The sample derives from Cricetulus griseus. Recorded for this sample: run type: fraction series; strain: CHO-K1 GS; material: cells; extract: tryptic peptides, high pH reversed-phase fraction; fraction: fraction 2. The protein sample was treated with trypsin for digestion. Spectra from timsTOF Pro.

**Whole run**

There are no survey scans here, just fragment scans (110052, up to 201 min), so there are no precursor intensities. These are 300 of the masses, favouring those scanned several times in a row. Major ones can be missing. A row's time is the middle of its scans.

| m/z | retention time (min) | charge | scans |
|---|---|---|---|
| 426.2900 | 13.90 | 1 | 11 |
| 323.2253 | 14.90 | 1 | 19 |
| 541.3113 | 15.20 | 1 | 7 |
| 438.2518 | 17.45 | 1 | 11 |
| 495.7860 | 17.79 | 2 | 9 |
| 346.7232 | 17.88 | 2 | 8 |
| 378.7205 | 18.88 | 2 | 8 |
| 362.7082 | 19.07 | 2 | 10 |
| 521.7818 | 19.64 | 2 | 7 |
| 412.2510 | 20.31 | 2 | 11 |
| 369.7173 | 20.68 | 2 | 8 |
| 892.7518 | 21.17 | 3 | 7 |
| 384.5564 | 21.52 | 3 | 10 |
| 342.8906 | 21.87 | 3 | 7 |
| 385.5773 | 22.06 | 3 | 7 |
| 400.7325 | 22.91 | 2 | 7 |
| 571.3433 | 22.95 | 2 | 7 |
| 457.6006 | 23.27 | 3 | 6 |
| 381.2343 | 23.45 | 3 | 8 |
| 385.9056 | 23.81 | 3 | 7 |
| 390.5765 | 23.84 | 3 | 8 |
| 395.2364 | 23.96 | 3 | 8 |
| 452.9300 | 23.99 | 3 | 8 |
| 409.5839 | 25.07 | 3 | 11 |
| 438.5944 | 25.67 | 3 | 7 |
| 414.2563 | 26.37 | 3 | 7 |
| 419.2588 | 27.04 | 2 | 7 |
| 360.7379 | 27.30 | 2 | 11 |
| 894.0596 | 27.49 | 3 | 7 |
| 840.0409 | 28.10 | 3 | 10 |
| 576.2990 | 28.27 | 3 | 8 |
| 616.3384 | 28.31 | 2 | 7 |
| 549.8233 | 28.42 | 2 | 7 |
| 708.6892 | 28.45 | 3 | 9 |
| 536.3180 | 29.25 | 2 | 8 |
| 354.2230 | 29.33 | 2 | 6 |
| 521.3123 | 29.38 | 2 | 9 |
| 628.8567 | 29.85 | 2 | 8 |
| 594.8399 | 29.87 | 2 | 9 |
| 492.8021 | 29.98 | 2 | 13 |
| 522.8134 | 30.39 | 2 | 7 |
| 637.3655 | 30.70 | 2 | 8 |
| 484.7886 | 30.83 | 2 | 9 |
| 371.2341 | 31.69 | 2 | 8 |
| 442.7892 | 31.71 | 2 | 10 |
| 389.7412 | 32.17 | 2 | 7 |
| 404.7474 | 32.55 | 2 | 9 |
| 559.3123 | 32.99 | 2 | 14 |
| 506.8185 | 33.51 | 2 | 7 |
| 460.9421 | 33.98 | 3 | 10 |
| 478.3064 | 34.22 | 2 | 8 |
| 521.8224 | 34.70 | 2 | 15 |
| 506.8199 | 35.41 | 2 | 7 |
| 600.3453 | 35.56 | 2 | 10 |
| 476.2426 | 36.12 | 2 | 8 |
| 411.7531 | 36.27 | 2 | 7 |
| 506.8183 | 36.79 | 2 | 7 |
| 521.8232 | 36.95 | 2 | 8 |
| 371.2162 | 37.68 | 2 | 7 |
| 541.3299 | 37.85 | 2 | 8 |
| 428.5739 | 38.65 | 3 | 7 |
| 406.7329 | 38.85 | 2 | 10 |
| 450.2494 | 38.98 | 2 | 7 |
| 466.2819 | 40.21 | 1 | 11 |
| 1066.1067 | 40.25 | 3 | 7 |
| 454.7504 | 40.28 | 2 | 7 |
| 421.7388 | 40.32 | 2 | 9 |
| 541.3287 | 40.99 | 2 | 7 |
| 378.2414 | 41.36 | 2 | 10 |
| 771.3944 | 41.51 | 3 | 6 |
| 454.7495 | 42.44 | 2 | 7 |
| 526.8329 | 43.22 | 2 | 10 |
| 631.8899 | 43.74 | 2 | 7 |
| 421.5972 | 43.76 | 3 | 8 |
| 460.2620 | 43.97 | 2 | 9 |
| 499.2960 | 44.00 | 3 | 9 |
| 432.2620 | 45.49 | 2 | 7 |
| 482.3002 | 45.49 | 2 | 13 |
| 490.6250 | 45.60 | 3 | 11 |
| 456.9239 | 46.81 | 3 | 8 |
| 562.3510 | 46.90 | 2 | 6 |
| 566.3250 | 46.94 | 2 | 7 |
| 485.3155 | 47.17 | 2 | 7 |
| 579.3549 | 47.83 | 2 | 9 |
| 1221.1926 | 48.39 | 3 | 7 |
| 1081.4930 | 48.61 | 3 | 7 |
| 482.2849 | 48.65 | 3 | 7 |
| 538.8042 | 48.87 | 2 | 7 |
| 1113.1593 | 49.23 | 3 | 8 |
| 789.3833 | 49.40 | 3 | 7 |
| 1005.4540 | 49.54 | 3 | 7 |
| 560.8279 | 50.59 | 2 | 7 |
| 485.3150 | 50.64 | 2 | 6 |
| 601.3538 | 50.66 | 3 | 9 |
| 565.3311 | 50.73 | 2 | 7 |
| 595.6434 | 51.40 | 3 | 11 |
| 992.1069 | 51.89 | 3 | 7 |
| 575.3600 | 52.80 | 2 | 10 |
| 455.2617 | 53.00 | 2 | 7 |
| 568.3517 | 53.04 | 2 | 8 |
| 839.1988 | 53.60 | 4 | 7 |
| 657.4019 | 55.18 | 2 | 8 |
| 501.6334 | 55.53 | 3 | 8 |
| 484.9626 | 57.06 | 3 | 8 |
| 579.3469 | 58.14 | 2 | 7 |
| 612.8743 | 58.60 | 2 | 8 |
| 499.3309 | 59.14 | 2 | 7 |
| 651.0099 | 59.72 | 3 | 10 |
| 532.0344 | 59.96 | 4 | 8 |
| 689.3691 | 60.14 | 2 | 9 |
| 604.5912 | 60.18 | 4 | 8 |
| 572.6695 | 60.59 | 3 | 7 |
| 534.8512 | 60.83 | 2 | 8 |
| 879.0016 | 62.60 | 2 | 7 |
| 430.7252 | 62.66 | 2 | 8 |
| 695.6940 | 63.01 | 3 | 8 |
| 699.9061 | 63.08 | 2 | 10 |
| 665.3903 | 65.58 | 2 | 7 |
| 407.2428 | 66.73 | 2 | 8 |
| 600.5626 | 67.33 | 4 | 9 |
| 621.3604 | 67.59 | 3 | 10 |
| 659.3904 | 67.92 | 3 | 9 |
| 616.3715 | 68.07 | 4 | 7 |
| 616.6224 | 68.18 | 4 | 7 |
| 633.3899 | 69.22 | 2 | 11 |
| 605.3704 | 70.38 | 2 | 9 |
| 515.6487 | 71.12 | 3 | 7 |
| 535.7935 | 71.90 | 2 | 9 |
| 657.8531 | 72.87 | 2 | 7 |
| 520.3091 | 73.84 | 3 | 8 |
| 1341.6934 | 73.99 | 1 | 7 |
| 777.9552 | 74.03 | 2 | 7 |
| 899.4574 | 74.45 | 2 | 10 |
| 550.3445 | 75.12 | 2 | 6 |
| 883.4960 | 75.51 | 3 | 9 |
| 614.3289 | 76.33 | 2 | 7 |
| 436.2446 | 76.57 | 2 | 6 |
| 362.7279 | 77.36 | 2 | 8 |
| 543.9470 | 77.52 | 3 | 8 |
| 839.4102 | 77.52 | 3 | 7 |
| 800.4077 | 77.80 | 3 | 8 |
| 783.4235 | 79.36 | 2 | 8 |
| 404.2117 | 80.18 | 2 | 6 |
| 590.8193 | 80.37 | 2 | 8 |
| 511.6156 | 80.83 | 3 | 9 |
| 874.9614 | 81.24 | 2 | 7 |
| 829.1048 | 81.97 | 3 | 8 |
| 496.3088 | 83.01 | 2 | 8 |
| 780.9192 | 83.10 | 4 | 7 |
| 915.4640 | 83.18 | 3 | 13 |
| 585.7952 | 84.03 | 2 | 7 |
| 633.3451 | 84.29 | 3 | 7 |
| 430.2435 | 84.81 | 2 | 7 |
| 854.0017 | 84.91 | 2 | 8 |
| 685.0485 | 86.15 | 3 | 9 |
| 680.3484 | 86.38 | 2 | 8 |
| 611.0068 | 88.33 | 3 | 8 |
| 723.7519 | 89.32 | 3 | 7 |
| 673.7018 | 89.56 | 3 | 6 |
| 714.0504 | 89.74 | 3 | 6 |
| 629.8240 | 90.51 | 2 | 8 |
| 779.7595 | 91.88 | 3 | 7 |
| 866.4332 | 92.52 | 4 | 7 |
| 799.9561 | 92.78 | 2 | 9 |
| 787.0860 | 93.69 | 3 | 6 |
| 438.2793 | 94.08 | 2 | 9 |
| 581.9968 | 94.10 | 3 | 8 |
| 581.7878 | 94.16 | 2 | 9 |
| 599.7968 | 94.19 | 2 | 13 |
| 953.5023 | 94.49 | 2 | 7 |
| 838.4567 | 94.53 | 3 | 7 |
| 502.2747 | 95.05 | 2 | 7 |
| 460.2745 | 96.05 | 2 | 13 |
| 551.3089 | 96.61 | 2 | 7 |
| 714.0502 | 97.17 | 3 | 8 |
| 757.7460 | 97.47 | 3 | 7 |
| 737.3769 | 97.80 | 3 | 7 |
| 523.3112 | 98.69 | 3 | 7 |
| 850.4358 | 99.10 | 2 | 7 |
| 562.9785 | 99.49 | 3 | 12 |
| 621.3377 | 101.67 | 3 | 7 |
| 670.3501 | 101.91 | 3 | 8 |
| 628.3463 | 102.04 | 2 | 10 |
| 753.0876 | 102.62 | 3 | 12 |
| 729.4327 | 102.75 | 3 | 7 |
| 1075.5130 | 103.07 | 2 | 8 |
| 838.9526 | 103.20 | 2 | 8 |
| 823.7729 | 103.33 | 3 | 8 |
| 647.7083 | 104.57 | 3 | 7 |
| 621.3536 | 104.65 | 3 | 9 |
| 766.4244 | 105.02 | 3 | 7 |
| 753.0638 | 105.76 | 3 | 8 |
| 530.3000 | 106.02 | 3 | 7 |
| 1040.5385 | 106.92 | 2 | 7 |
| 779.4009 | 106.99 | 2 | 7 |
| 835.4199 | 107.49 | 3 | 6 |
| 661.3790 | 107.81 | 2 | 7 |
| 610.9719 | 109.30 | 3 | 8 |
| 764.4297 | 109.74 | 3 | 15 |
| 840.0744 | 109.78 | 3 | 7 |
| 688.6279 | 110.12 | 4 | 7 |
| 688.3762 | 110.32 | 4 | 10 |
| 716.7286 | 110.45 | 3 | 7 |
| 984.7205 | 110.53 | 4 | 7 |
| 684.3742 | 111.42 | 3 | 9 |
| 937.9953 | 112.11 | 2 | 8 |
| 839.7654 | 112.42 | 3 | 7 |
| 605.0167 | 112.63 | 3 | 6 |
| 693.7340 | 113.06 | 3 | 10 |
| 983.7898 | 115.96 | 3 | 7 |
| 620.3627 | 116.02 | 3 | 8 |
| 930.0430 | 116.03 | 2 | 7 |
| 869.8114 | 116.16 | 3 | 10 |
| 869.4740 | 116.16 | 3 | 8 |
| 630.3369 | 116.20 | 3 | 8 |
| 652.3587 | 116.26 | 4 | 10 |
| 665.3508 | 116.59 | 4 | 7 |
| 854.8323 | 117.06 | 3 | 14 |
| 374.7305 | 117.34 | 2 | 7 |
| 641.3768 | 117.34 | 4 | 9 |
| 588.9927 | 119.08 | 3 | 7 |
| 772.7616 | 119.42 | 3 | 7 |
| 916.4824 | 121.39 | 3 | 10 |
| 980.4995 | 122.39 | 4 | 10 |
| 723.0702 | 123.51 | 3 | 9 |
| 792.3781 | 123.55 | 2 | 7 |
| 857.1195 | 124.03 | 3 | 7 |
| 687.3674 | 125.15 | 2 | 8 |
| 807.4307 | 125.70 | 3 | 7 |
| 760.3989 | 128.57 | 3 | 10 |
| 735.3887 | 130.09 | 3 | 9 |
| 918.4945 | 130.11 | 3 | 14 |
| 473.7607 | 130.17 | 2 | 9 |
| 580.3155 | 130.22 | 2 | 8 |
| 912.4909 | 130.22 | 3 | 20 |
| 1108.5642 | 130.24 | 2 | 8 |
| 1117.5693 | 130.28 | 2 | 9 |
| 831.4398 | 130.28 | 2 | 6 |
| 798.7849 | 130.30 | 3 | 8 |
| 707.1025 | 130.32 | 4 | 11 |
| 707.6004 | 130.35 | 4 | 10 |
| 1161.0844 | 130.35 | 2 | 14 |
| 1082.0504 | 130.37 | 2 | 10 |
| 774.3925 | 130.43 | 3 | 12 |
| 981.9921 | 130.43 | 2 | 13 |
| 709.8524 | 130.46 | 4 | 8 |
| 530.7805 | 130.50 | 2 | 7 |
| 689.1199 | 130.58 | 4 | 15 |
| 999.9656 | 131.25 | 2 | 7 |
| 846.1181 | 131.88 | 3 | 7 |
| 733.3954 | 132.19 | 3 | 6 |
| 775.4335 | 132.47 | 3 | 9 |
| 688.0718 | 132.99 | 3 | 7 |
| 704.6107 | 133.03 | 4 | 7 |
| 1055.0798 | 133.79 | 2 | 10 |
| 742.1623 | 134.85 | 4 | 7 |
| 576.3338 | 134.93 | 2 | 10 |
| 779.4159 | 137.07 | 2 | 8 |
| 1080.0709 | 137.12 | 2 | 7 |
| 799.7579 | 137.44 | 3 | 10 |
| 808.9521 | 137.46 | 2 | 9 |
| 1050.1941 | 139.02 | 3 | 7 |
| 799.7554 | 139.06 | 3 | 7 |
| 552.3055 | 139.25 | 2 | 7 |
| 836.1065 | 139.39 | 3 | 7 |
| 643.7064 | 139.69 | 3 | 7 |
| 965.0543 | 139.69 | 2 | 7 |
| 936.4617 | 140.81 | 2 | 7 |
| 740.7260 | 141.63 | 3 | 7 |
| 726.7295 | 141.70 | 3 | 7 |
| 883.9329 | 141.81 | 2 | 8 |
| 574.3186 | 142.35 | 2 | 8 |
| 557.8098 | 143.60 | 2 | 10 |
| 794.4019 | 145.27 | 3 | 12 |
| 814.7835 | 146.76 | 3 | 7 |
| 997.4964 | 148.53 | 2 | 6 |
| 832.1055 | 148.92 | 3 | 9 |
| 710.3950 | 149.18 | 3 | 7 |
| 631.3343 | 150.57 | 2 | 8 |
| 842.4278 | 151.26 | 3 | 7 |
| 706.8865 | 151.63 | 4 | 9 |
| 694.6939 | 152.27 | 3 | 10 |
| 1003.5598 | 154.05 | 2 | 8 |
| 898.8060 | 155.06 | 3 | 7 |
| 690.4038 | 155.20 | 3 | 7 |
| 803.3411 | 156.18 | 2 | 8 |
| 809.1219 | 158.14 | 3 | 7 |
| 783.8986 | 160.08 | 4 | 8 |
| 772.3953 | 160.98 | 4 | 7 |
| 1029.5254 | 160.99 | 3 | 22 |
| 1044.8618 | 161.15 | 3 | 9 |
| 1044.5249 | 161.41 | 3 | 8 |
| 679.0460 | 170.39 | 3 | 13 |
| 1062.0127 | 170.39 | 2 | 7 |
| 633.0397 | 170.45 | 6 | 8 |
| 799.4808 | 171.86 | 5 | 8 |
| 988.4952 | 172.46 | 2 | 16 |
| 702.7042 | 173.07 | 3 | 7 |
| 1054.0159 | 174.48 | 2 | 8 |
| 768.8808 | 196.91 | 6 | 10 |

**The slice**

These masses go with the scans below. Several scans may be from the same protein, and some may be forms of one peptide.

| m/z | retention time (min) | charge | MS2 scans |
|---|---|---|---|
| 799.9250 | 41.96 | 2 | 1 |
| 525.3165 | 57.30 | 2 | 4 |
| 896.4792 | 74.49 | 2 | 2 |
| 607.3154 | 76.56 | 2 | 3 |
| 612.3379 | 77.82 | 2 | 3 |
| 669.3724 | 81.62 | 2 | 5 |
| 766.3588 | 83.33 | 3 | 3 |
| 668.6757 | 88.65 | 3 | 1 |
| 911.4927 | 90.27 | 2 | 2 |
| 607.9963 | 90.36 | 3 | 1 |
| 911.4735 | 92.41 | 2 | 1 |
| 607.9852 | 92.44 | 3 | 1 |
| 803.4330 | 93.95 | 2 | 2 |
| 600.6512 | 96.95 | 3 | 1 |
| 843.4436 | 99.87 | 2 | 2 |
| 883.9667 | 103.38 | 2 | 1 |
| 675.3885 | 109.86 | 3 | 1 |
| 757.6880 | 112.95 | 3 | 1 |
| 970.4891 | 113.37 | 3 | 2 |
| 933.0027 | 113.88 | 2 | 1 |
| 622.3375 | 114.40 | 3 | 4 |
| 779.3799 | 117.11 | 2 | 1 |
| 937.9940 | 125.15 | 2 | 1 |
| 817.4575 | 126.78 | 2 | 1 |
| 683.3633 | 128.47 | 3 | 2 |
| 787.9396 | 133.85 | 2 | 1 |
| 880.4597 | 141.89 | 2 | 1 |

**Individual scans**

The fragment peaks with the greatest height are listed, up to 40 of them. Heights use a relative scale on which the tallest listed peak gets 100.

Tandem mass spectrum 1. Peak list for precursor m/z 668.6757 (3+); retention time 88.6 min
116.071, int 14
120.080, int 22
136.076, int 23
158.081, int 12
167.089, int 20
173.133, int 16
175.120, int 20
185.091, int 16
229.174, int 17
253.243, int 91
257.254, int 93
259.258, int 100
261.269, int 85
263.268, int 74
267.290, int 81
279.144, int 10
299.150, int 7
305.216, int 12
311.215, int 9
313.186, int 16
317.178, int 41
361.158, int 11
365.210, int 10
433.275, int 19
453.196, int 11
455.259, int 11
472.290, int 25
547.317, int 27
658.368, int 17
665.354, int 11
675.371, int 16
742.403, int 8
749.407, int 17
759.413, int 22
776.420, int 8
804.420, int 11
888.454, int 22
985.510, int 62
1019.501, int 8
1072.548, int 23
Proposed peptide: [TMTpro]-QNQEQSPETWPSLR [confident]
Explained peaks:
175.12 y1
305.22 tag ion
433.28 b1
455.26 y4-NH3
472.29 y4
547.32 b2
658.37 y5
675.37 b3
742.40 y6-NH3
759.41 y6
776.42 a4
804.42 b4
888.45 y7
985.51 y8
1019.50 b6
1072.55 y9

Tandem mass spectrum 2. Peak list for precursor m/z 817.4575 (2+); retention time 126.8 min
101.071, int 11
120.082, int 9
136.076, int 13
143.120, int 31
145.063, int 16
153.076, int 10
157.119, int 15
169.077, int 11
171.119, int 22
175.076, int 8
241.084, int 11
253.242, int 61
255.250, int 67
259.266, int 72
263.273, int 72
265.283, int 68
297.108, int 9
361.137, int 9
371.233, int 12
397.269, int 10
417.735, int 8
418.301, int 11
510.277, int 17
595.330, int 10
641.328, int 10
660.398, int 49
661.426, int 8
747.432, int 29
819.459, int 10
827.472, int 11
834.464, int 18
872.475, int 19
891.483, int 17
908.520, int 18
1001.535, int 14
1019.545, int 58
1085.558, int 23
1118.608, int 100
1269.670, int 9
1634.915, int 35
Proposed peptide: [TMTpro]-IGGQSSGQVVAVDL [confident]
Explained peaks:
101.07 imm(Q)
418.30 b1
660.40 b4
747.43 b5
834.46 b6
891.48 b7
1001.54 b8-H2O
1019.55 b8
1085.56 y11-NH3
1118.61 b9

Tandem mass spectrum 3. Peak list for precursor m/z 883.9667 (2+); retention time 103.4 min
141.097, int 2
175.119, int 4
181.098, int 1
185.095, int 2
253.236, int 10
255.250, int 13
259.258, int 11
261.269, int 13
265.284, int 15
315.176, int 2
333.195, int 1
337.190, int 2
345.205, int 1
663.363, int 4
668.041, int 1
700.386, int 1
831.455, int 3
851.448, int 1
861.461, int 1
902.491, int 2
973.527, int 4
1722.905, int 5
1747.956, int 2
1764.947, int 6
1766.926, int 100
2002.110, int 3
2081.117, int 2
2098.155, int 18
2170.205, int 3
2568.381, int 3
Proposed peptide: [TMTpro]-C[Carbamidomethyl]EVLTTLTPDTGR [possible]
Explained peaks:
175.12 y1
315.18 y3-H2O
1766.93 prec

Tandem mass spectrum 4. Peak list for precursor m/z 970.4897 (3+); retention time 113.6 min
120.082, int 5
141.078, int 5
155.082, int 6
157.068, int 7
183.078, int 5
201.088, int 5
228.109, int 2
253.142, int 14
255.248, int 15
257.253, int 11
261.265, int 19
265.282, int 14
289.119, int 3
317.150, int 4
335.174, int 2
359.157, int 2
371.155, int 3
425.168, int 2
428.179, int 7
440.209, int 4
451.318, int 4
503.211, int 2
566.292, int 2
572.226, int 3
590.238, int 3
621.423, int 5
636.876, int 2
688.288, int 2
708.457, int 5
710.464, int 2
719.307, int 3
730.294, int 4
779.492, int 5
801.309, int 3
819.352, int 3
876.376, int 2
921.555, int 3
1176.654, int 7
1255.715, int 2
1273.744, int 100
Proposed peptide: [Acetyl]-ASASSGSSAAGFSSPDAGVPPGTAAASGIK[TMTpro] [probable]
Explained peaks:
120.08 imm(F)
155.08 int PG
183.08 b2-H2O
201.09 b2
359.16 b4
371.16 int SPDA
428.18 b5-H2O
451.32 y1
503.21 b6
572.23 b7-H2O
590.24 b7
621.42 y3
708.46 y4
730.29 b9-H2O
779.49 y5
819.35 b10
876.38 b11
921.56 y7
1255.72 y11-H2O
1273.74 y11

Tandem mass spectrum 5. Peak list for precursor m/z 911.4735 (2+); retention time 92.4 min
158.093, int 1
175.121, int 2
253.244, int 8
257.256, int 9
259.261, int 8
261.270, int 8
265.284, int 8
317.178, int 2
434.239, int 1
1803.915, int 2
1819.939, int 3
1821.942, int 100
Proposed peptide: [TMTpro]-GVLEQGWQADSATR [possible]
Explained peaks:
158.09 y1-NH3
175.12 y1
434.24 y4
1821.94 prec

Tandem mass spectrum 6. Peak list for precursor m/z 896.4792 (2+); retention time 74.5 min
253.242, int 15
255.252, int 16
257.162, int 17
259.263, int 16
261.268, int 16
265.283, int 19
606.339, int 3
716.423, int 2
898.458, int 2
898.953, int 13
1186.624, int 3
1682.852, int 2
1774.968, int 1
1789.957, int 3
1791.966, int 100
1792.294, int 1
Proposed peptide: [TMTpro]-SVDPSGETTYK[TMTpro] [possible]
Explained peaks:
606.34 b3
1186.62 y8
1791.97 prec

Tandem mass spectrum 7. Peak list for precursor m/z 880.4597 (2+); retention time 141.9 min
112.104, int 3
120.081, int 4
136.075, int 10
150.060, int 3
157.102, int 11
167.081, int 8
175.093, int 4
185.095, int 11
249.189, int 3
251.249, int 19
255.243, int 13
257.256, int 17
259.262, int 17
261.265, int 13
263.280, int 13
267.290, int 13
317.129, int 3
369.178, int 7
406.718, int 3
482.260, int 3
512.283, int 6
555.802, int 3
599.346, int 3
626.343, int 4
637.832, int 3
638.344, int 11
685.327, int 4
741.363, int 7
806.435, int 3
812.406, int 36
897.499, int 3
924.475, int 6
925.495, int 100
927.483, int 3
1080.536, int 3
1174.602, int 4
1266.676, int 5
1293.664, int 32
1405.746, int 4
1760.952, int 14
Proposed peptide: [TMTpro]-SAYDALPSTTIVSM [possible]
Explained peaks:
136.08 imm(Y)
150.06 y1
626.34 b3
741.36 b4
812.41 b5
897.50 a6
925.50 b6
1293.66 b10-H2O

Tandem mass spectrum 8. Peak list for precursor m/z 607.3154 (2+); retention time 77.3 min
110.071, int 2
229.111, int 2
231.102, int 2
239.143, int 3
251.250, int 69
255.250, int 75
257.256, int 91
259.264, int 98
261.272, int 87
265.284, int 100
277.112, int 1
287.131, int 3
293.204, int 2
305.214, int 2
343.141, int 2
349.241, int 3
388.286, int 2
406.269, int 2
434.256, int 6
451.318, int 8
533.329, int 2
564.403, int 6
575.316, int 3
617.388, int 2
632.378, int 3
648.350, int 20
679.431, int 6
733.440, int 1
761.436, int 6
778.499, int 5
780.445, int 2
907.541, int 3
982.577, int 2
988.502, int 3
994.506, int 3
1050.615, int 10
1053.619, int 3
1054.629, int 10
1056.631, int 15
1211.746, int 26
Proposed peptide: no confident match

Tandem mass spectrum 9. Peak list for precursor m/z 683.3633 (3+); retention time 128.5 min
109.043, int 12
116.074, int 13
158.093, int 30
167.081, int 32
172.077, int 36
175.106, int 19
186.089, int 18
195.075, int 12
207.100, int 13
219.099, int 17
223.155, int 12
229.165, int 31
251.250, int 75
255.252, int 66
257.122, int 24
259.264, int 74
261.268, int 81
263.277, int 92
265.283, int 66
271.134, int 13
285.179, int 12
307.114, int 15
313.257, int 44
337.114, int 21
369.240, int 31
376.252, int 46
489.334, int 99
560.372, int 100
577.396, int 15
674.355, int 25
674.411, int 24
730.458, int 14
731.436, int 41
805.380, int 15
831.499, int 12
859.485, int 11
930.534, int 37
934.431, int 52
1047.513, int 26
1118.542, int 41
Proposed peptide: [TMTpro]-AIANGQAALEMLQEER [confident]
Explained peaks:
158.09 y1-NH3
257.12 int GQA
376.25 b1
489.33 b2
560.37 b3
674.36 y5
674.41 b4
731.44 b5
805.38 y6
831.50 a6
859.49 b6
930.53 b7
934.43 y7
1047.51 y8
1118.54 y9

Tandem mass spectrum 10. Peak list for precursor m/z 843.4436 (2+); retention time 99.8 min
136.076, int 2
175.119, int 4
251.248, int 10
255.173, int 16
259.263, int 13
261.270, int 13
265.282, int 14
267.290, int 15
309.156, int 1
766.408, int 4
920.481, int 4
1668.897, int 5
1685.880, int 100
Proposed peptide: [TMTpro]-NFAEPGSEVYLR [probable]
Explained peaks:
136.08 imm(Y)
175.12 y1
766.41 b4
920.48 b6
1685.88 prec

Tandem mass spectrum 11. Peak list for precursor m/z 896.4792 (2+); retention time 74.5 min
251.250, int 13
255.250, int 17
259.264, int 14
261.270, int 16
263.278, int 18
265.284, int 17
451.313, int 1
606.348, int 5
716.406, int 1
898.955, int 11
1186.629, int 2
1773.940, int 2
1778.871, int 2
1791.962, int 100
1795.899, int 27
Proposed peptide: [TMTpro]-SVDPSGETTYK[TMTpro] [possible]
Explained peaks:
451.31 y1
606.35 b3
1186.63 y8
1791.96 prec

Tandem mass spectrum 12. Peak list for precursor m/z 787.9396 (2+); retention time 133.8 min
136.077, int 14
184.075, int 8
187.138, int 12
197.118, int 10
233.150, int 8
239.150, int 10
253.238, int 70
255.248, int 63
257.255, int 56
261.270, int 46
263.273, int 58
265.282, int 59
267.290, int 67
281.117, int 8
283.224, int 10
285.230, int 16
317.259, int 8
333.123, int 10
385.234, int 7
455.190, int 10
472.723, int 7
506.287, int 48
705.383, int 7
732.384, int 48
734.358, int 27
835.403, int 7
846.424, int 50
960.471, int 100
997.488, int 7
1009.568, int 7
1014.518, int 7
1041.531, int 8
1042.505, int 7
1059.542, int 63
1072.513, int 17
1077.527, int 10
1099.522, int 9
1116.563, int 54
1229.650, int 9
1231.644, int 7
Proposed peptide: [TMTpro]-SNPENNVGLITL [confident]
Explained peaks:
233.15 y2
455.19 int NPEN
506.29 b2
732.38 b4
846.42 b5
960.47 b6
1041.53 b7-H2O
1042.51 b7-NH3
1059.54 b7
1099.52 b8-NH3
1116.56 b8
1229.65 b9

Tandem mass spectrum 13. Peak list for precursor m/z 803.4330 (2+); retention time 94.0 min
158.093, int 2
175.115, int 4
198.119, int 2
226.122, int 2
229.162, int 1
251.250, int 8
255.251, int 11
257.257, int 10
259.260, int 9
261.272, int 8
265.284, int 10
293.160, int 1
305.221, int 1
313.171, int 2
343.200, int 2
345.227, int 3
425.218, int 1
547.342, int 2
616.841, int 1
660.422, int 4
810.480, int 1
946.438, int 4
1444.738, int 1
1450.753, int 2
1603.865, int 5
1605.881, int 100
Proposed peptide: [TMTpro]-ELLPQEC[Carbamidomethyl]SIGR [probable]
Explained peaks:
158.09 y1-NH3
345.23 y3
547.34 b2
660.42 b3
946.44 y8

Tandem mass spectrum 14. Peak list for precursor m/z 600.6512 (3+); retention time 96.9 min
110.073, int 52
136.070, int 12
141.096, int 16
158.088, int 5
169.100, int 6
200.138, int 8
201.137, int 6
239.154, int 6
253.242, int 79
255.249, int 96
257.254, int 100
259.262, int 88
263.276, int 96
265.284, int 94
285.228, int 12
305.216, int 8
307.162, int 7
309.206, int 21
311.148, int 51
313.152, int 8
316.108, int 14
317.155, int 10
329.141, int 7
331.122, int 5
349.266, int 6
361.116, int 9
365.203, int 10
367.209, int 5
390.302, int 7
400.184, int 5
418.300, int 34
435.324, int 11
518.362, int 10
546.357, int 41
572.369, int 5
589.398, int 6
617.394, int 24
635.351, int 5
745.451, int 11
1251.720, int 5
Proposed peptide: [TMTpro]-LQAQQDAVNIVC[Carbamidomethyl]H [likely]
Explained peaks:
110.07 imm(H)
305.22 tag ion
316.11 y2
390.30 a1
418.30 b1
518.36 a2
546.36 b2
589.40 a3
617.39 b3
745.45 b4

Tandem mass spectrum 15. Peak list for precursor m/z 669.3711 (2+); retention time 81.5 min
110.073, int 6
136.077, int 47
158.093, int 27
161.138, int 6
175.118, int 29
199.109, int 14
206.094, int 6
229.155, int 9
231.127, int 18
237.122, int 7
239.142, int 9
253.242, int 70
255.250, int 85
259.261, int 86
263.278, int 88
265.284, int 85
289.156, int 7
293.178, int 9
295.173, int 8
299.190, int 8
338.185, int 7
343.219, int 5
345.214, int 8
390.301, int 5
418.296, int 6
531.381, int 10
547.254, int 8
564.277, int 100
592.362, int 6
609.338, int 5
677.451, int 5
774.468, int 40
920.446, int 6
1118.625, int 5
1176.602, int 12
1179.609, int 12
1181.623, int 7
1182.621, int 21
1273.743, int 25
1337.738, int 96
Proposed peptide: [TMTpro]-IIQDPEYR [confident]
Explained peaks:
136.08 imm(Y)
158.09 y1-NH3
175.12 y1
338.19 y2
390.30 a1
418.30 b1
531.38 b2
547.25 y4-NH3
564.28 y4
774.47 b4
920.45 y7
1337.74 prec

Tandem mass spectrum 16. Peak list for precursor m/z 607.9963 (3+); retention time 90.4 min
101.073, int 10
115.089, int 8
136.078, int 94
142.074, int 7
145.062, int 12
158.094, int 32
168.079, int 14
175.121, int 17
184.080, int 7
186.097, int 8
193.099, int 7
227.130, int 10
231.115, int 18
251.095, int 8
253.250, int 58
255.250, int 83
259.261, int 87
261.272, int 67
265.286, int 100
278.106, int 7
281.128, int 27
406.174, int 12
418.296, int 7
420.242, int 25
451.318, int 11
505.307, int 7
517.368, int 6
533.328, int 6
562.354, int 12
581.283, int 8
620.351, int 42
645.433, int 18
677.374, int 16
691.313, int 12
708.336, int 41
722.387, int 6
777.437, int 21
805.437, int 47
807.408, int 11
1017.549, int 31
Proposed peptide: [TMTpro]-DISGQPLVQGYGGAR [confident]
Explained peaks:
136.08 imm(Y)
158.09 y1-NH3
175.12 y1
406.17 int QGYG
420.24 b1
533.33 b2
620.35 b3
677.37 b4
691.31 y7-NH3
708.34 y7
777.44 a5
805.44 b5
807.41 y8
1017.55 y10

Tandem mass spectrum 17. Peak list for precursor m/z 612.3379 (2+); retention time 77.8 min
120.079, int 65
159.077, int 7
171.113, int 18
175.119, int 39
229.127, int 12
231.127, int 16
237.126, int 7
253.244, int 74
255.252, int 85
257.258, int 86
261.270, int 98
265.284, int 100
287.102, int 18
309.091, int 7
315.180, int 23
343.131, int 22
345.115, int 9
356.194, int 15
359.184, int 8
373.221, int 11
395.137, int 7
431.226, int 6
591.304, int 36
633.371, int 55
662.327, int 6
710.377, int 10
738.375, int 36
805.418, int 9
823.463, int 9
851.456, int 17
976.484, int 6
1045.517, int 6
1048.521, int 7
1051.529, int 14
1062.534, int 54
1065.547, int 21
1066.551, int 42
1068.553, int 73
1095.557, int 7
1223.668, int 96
Proposed peptide: [TMTpro]-NGDFLPTR [confident]
Explained peaks:
120.08 imm(F)
175.12 y1
356.19 y3-NH3
373.22 y3
591.30 b3
633.37 y5
710.38 a4
738.38 b4
805.42 y7
823.46 a5
851.46 b5
1223.67 prec

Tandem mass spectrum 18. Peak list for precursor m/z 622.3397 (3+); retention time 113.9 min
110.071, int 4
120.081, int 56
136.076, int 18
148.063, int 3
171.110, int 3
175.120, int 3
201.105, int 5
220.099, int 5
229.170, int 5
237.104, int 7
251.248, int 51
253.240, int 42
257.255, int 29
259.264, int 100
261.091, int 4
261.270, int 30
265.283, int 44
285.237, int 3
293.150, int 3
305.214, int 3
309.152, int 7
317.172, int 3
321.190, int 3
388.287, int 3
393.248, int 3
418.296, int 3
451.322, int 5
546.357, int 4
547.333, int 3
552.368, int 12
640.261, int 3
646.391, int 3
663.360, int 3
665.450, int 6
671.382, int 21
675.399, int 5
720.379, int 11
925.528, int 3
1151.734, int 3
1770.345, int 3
Proposed peptide: [TMTpro]-LQELENYPGIQTR [probable]
Explained peaks:
136.08 imm(Y)
175.12 y1
305.21 tag ion
418.30 b1
546.36 b2
671.38 y6
675.40 b3

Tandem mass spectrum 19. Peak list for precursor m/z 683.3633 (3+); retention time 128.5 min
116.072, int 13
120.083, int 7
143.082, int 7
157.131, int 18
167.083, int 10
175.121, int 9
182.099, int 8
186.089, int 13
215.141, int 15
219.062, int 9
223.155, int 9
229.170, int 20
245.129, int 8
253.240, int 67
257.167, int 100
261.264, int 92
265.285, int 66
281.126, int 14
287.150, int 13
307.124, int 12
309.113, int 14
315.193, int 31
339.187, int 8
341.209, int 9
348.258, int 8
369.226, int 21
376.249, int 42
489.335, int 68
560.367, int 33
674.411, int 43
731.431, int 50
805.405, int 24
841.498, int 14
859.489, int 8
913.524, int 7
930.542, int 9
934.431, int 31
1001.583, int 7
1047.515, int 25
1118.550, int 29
The same precursor as scan 9 and at about the same time. The peaks in common include that scan's b3, b4, b5, b6, b7, y7, y8 and y9.
Proposed peptide: [TMTpro]-AIANGQAALEMLQEER [confident]
Explained peaks:
175.12 y1
348.26 a1
376.25 b1
489.34 b2
560.37 b3
674.41 b4
731.43 b5
841.50 b6-H2O
859.49 b6
913.52 b7-NH3
930.54 b7
934.43 y7
1001.58 b8
1047.52 y8
1118.55 y9

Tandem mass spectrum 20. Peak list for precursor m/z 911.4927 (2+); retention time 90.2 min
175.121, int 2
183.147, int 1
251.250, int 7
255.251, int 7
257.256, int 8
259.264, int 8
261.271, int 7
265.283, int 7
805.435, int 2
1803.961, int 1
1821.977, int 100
Proposed peptide: [TMTpro]-DISGQPLVQGYGGAR [possible]
Explained peaks:
175.12 y1
805.44 b5
1821.98 prec

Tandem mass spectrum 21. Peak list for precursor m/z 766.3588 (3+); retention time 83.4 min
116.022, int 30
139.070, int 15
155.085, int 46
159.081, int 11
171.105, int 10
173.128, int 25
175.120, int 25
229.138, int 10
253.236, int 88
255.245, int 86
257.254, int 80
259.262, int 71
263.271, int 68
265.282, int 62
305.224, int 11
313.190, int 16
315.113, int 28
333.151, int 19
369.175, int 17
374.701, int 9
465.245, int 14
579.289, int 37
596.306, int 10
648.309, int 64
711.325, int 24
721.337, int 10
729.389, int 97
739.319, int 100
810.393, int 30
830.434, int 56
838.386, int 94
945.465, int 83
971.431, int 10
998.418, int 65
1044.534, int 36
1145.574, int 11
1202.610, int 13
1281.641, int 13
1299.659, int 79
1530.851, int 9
Proposed peptide: [TMTpro]-C[Carbamidomethyl]NC[Carbamidomethyl]VC[Carbamidomethyl]PGTVDTPSLQER [confident]
Explained peaks:
175.12 y1
315.11 int C[Carbamidomethyl]PG
465.25 b1
579.29 b2
711.33 a3
721.34 y13-H2O 2+
729.39 y6
739.32 b3
810.39 a4
830.43 y7
838.39 b4
945.47 y8
998.42 b5
1044.53 y9
1145.57 y10
1202.61 y11
1281.64 y12-H2O
1299.66 y12

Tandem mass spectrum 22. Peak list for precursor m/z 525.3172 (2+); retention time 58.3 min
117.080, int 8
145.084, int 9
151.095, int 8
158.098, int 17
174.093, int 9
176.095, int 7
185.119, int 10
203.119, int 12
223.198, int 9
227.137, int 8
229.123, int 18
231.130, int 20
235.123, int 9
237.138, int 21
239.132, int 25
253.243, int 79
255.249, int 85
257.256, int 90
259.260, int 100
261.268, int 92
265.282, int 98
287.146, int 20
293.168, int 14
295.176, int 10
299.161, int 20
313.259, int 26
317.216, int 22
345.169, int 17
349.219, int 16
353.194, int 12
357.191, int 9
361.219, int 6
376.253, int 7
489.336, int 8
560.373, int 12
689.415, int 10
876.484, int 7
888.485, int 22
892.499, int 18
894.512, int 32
Proposed peptide: [TMTpro]-ALAESVR [probable]
Explained peaks:
361.22 y3
376.25 b1
489.34 b2
560.37 b3
689.42 b4

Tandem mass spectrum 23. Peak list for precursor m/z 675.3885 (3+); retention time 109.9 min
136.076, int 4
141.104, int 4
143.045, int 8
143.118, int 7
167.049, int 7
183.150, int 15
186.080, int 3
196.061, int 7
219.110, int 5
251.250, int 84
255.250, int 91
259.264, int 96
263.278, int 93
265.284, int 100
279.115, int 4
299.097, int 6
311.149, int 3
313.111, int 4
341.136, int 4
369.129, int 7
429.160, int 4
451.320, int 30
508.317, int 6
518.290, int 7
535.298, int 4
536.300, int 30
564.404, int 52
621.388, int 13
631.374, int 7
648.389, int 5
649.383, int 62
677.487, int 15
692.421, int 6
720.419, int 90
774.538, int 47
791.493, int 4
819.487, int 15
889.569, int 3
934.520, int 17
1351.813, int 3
Proposed peptide: [TMTpro]-SGSLAVDNSDPILK[TMTpro] [confident]
Explained peaks:
451.32 y1
518.29 b3-H2O
536.30 b3
564.40 y2
621.39 a4
631.37 b4-H2O
649.38 b4
677.49 y3
692.42 a5
720.42 b5
774.54 y4
791.49 a6
819.49 b6
889.57 y5
934.52 b7

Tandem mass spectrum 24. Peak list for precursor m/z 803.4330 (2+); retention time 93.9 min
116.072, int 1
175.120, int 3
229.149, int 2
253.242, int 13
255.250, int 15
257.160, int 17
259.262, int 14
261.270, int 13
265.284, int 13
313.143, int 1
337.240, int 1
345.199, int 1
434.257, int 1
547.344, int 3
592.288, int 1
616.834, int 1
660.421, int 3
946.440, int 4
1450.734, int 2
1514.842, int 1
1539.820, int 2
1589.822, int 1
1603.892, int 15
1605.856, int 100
Same precursor as scan 13 and at about the same time. Shared peaks include scan 13's b2, b3 and y8.
Proposed peptide: [TMTpro]-ELLPQEC[Carbamidomethyl]SIGR [probable]
Explained peaks:
175.12 y1
434.26 b1
547.34 b2
592.29 y5
660.42 b3
946.44 y8
1605.86 prec

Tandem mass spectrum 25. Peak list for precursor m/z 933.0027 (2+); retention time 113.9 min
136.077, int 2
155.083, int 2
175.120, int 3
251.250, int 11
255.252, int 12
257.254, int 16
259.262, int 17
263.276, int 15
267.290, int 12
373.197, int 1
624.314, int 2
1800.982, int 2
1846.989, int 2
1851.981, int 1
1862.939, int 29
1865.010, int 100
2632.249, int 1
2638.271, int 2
Proposed peptide: [TMTpro]-LQELENYPGIQTR [possible]
Explained peaks:
136.08 imm(Y)
175.12 y1
1865.01 prec

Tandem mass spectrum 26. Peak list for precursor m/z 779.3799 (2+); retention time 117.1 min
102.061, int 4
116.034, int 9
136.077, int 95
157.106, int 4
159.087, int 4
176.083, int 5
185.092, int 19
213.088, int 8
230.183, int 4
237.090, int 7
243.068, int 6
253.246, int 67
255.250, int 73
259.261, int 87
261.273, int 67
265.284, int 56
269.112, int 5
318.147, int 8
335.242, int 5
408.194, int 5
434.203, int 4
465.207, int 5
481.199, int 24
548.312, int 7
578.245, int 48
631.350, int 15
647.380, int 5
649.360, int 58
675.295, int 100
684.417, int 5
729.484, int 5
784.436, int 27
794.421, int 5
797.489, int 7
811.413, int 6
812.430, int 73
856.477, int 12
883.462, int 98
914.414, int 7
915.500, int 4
Proposed peptide: [TMTpro]-GWTYAPPPDSY [confident]
Explained peaks:
136.08 imm(Y)
185.09 int PD-CO
213.09 int PD
269.11 y2
548.31 b2
578.25 y5
631.35 b3-H2O
649.36 b3
675.30 y6
794.42 b4-H2O
812.43 b4
883.46 b5

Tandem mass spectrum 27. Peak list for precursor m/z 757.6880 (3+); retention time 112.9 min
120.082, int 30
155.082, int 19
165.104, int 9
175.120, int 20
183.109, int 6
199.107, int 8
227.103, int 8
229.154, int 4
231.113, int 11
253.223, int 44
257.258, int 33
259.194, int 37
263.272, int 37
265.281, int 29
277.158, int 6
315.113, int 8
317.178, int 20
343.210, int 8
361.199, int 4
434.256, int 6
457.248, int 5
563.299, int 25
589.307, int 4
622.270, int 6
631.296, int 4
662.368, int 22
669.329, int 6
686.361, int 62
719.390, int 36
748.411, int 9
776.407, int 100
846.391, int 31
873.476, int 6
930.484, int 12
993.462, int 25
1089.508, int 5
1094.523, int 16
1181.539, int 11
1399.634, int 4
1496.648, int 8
Proposed peptide: [TMTpro]-EEVGGPGC[Carbamidomethyl]STFC[Carbamidomethyl]PEVWR [confident]
Explained peaks:
120.08 imm(F)
155.08 int GP
175.12 y1
199.11 int PE-CO
227.10 int PE
315.11 int PGC[Carbamidomethyl]
361.20 y2
434.26 b1
563.30 b2
589.31 y4
662.37 b3
669.33 y5-NH3
686.36 y5
719.39 b4
748.41 a5
776.41 b5
846.39 y6
930.48 b7
993.46 y7
1181.54 y9

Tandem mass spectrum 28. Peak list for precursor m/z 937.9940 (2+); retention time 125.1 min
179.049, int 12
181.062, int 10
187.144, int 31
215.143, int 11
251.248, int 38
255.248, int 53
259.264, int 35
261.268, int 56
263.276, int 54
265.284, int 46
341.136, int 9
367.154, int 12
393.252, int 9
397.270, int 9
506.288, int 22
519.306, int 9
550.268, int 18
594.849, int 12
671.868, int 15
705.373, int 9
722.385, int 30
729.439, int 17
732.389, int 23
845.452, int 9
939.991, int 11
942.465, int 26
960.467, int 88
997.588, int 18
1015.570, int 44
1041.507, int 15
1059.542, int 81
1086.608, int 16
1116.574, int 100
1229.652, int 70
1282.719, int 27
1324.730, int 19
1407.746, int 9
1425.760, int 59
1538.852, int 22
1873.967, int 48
Compared with scan 12, this peptide measures about 300.11 Da heavier. Shared peaks include scan 12's b2, b4, b6, b7, b8 and b9.
Proposed peptide: [TMTpro]-SNPENNVGLITLAND [likely]
Explained peaks:
506.29 b2
732.39 b4
942.47 b6-H2O
960.47 b6
1059.54 b7
1116.57 b8
1229.65 b9
1324.73 b10-H2O
1425.76 b11-H2O
1538.85 b12-H2O

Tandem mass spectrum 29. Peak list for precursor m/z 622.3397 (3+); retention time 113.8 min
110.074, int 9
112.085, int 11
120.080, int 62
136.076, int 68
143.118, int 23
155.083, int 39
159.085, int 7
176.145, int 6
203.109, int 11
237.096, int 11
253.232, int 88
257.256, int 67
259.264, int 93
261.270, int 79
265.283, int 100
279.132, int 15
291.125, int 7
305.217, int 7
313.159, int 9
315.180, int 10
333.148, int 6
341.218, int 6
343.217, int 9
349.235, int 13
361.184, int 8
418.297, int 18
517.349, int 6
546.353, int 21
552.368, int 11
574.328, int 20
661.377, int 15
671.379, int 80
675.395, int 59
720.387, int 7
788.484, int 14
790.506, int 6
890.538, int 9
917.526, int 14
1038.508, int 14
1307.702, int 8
The same precursor as scan 18 and at about the same time. Recurring here: scan 18's b1, b2, b3 and y6.
Proposed peptide: [TMTpro]-LQELENYPGIQTR [confident]
Explained peaks:
112.09 imm(R-NH3)
136.08 imm(Y)
418.30 b1
546.35 b2
574.33 y5
671.38 y6
675.40 b3
788.48 b4
917.53 b5

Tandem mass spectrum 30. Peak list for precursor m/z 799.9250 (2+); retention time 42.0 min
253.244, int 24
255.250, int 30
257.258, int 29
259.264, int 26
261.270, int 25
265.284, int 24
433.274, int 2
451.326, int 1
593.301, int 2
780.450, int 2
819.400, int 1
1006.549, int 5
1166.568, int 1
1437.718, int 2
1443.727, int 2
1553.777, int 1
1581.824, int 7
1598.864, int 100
Proposed peptide: [TMTpro]-QC[Carbamidomethyl]PEGGNTK[TMTpro] [probable]
Explained peaks:
433.27 b1
451.33 y1
593.30 b2
780.45 y5
819.40 b4
1006.55 y7
1166.57 y8

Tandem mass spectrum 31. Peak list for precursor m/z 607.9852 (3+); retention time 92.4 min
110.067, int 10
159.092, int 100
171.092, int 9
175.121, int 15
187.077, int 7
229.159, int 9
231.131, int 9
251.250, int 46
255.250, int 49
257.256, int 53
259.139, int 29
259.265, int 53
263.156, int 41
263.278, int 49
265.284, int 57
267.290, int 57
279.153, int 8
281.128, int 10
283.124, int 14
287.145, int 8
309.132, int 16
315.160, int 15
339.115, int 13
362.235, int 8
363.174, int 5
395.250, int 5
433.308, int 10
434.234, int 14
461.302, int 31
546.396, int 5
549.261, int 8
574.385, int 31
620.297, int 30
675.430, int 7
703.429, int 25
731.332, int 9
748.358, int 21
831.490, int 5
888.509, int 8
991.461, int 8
Proposed peptide: [TMTpro]-GVLEQGWQADSATR [confident]
Explained peaks:
159.09 imm(W)
175.12 y1
259.14 y2-NH3
362.24 b1
433.31 a2
434.23 y4
461.30 b2
546.40 a3
549.26 y5
574.39 b3
620.30 y6
675.43 a4
703.43 b4
731.33 y7-NH3
748.36 y7
831.49 b5
888.51 b6
991.46 y9

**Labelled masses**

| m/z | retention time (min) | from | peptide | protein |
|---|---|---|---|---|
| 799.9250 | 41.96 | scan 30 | [TMTpro]-QC[Carbamidomethyl]PEGGNTK[TMTpro] | gag |
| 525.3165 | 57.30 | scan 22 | [TMTpro]-ALAESVR | gag |
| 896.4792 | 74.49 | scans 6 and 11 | [TMTpro]-SVDPSGETTYK[TMTpro] (uncertain) | 26S proteasome non-ATPase regulatory subunit 4 (A0A2Z6LPQ5), if the peptide is right |
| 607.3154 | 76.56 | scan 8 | not assigned | - |
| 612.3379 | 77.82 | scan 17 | [TMTpro]-NGDFLPTR | 26S proteasome non-ATPase regulatory subunit 4 (A0A2Z6LPQ5) |
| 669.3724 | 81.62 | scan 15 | [TMTpro]-IIQDPEYR | Agl |
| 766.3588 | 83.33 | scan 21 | [TMTpro]-C[Carbamidomethyl]NC[Carbamidomethyl]VC[Carbamidomethyl]PGTVDTPSLQER | Dehydrogenase/reductase SDR family member 6 (A0A8C2LM12) |
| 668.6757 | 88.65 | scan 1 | [TMTpro]-QNQEQSPETWPSLR | gag |
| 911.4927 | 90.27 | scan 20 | [TMTpro]-DISGQPLVQGYGGAR (uncertain) | gag, if the peptide is right |
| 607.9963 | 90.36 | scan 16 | [TMTpro]-DISGQPLVQGYGGAR | gag |
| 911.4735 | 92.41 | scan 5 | [TMTpro]-GVLEQGWQADSATR (uncertain) | Cops8, if the peptide is right |
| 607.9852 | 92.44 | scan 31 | [TMTpro]-GVLEQGWQADSATR | Cops8 |
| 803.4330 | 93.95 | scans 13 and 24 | [TMTpro]-ELLPQEC[Carbamidomethyl]SIGR | FTSJ1 |
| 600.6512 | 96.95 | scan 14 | [TMTpro]-LQAQQDAVNIVC[Carbamidomethyl]H (uncertain) | 26S proteasome non-ATPase regulatory subunit 4 (A0A2Z6LPQ5), if the peptide is right |
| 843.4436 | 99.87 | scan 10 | [TMTpro]-NFAEPGSEVYLR | Agl |
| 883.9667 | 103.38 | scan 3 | [TMTpro]-C[Carbamidomethyl]EVLTTLTPDTGR (uncertain) | 26S proteasome non-ATPase regulatory subunit 4 (A0A2Z6LPQ5), if the peptide is right |
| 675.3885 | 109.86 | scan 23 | [TMTpro]-SGSLAVDNSDPILK[TMTpro] | Agl |
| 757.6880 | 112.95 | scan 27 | [TMTpro]-EEVGGPGC[Carbamidomethyl]STFC[Carbamidomethyl]PEVWR | gag |
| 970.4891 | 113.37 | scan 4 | [Acetyl]-ASASSGSSAAGFSSPDAGVPPGTAAASGIK[TMTpro] | 26S proteasome non-ATPase regulatory subunit 4 (A0A2Z6LPQ5) |
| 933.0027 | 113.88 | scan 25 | [TMTpro]-LQELENYPGIQTR (uncertain) | Dehydrogenase/reductase SDR family member 6 (A0A8C2LM12), if the peptide is right |
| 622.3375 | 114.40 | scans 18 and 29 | [TMTpro]-LQELENYPGIQTR | Dehydrogenase/reductase SDR family member 6 (A0A8C2LM12) |
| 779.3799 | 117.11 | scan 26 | [TMTpro]-GWTYAPPPDSY | gag |
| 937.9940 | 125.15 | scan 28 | [TMTpro]-SNPENNVGLITLAND (uncertain) | 26S proteasome non-ATPase regulatory subunit 4 (A0A2Z6LPQ5), if the peptide is right |
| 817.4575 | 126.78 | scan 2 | [TMTpro]-IGGQSSGQVVAVDL | FTSJ1 |
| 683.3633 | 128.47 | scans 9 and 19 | [TMTpro]-AIANGQAALEMLQEER | gag |
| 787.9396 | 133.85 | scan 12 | [TMTpro]-SNPENNVGLITL | 26S proteasome non-ATPase regulatory subunit 4 (A0A2Z6LPQ5) |
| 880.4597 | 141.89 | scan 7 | [TMTpro]-SAYDALPSTTIVSM (uncertain) | Agl, if the peptide is right |

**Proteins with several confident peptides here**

- Scans 1, 9, 16, 19, 22, 26, 27 and 30: 7 peptides of Gag polyprotein (gag, A0A7T1TE35). These scans cover residues 94-109, 205-221, 257-263, 483-491, 523-537, 559-572 and 586-596 of its 596 residues. Scan 20 may belong here too.
- Scans 2, 13 and 24: 2 peptides of Putative tRNA (cytidine(32)/guanosine(34)-2'-O)-methyltransferase (FTSJ1, A0A061I111). These scans cover residues 155-168 and 381-391 of its 422 residues.
- Scans 4, 12 and 17: 3 peptides of 26S proteasome non-ATPase regulatory subunit 4 (H671_1g1430, A0A2Z6LPQ5). These scans cover residues 2-31, 592-599 and 617-628 of its 954 residues. Scans 3, 6, 11, 14 and 28 may belong here too.
- Scans 10, 15 and 23: 3 peptides of Glycogen debranching enzyme (Agl, A0A9J7F591). These scans cover residues 335-342, 470-481 and 876-889 of its 1532 residues. Scan 7 may belong here too.
- Scans 18, 21 and 29: 2 peptides of Dehydrogenase/reductase SDR family member 6 (A0A8C2LM12). These scans cover residues 53-65 and 182-198 of its 255 residues. Scan 25 may belong here too.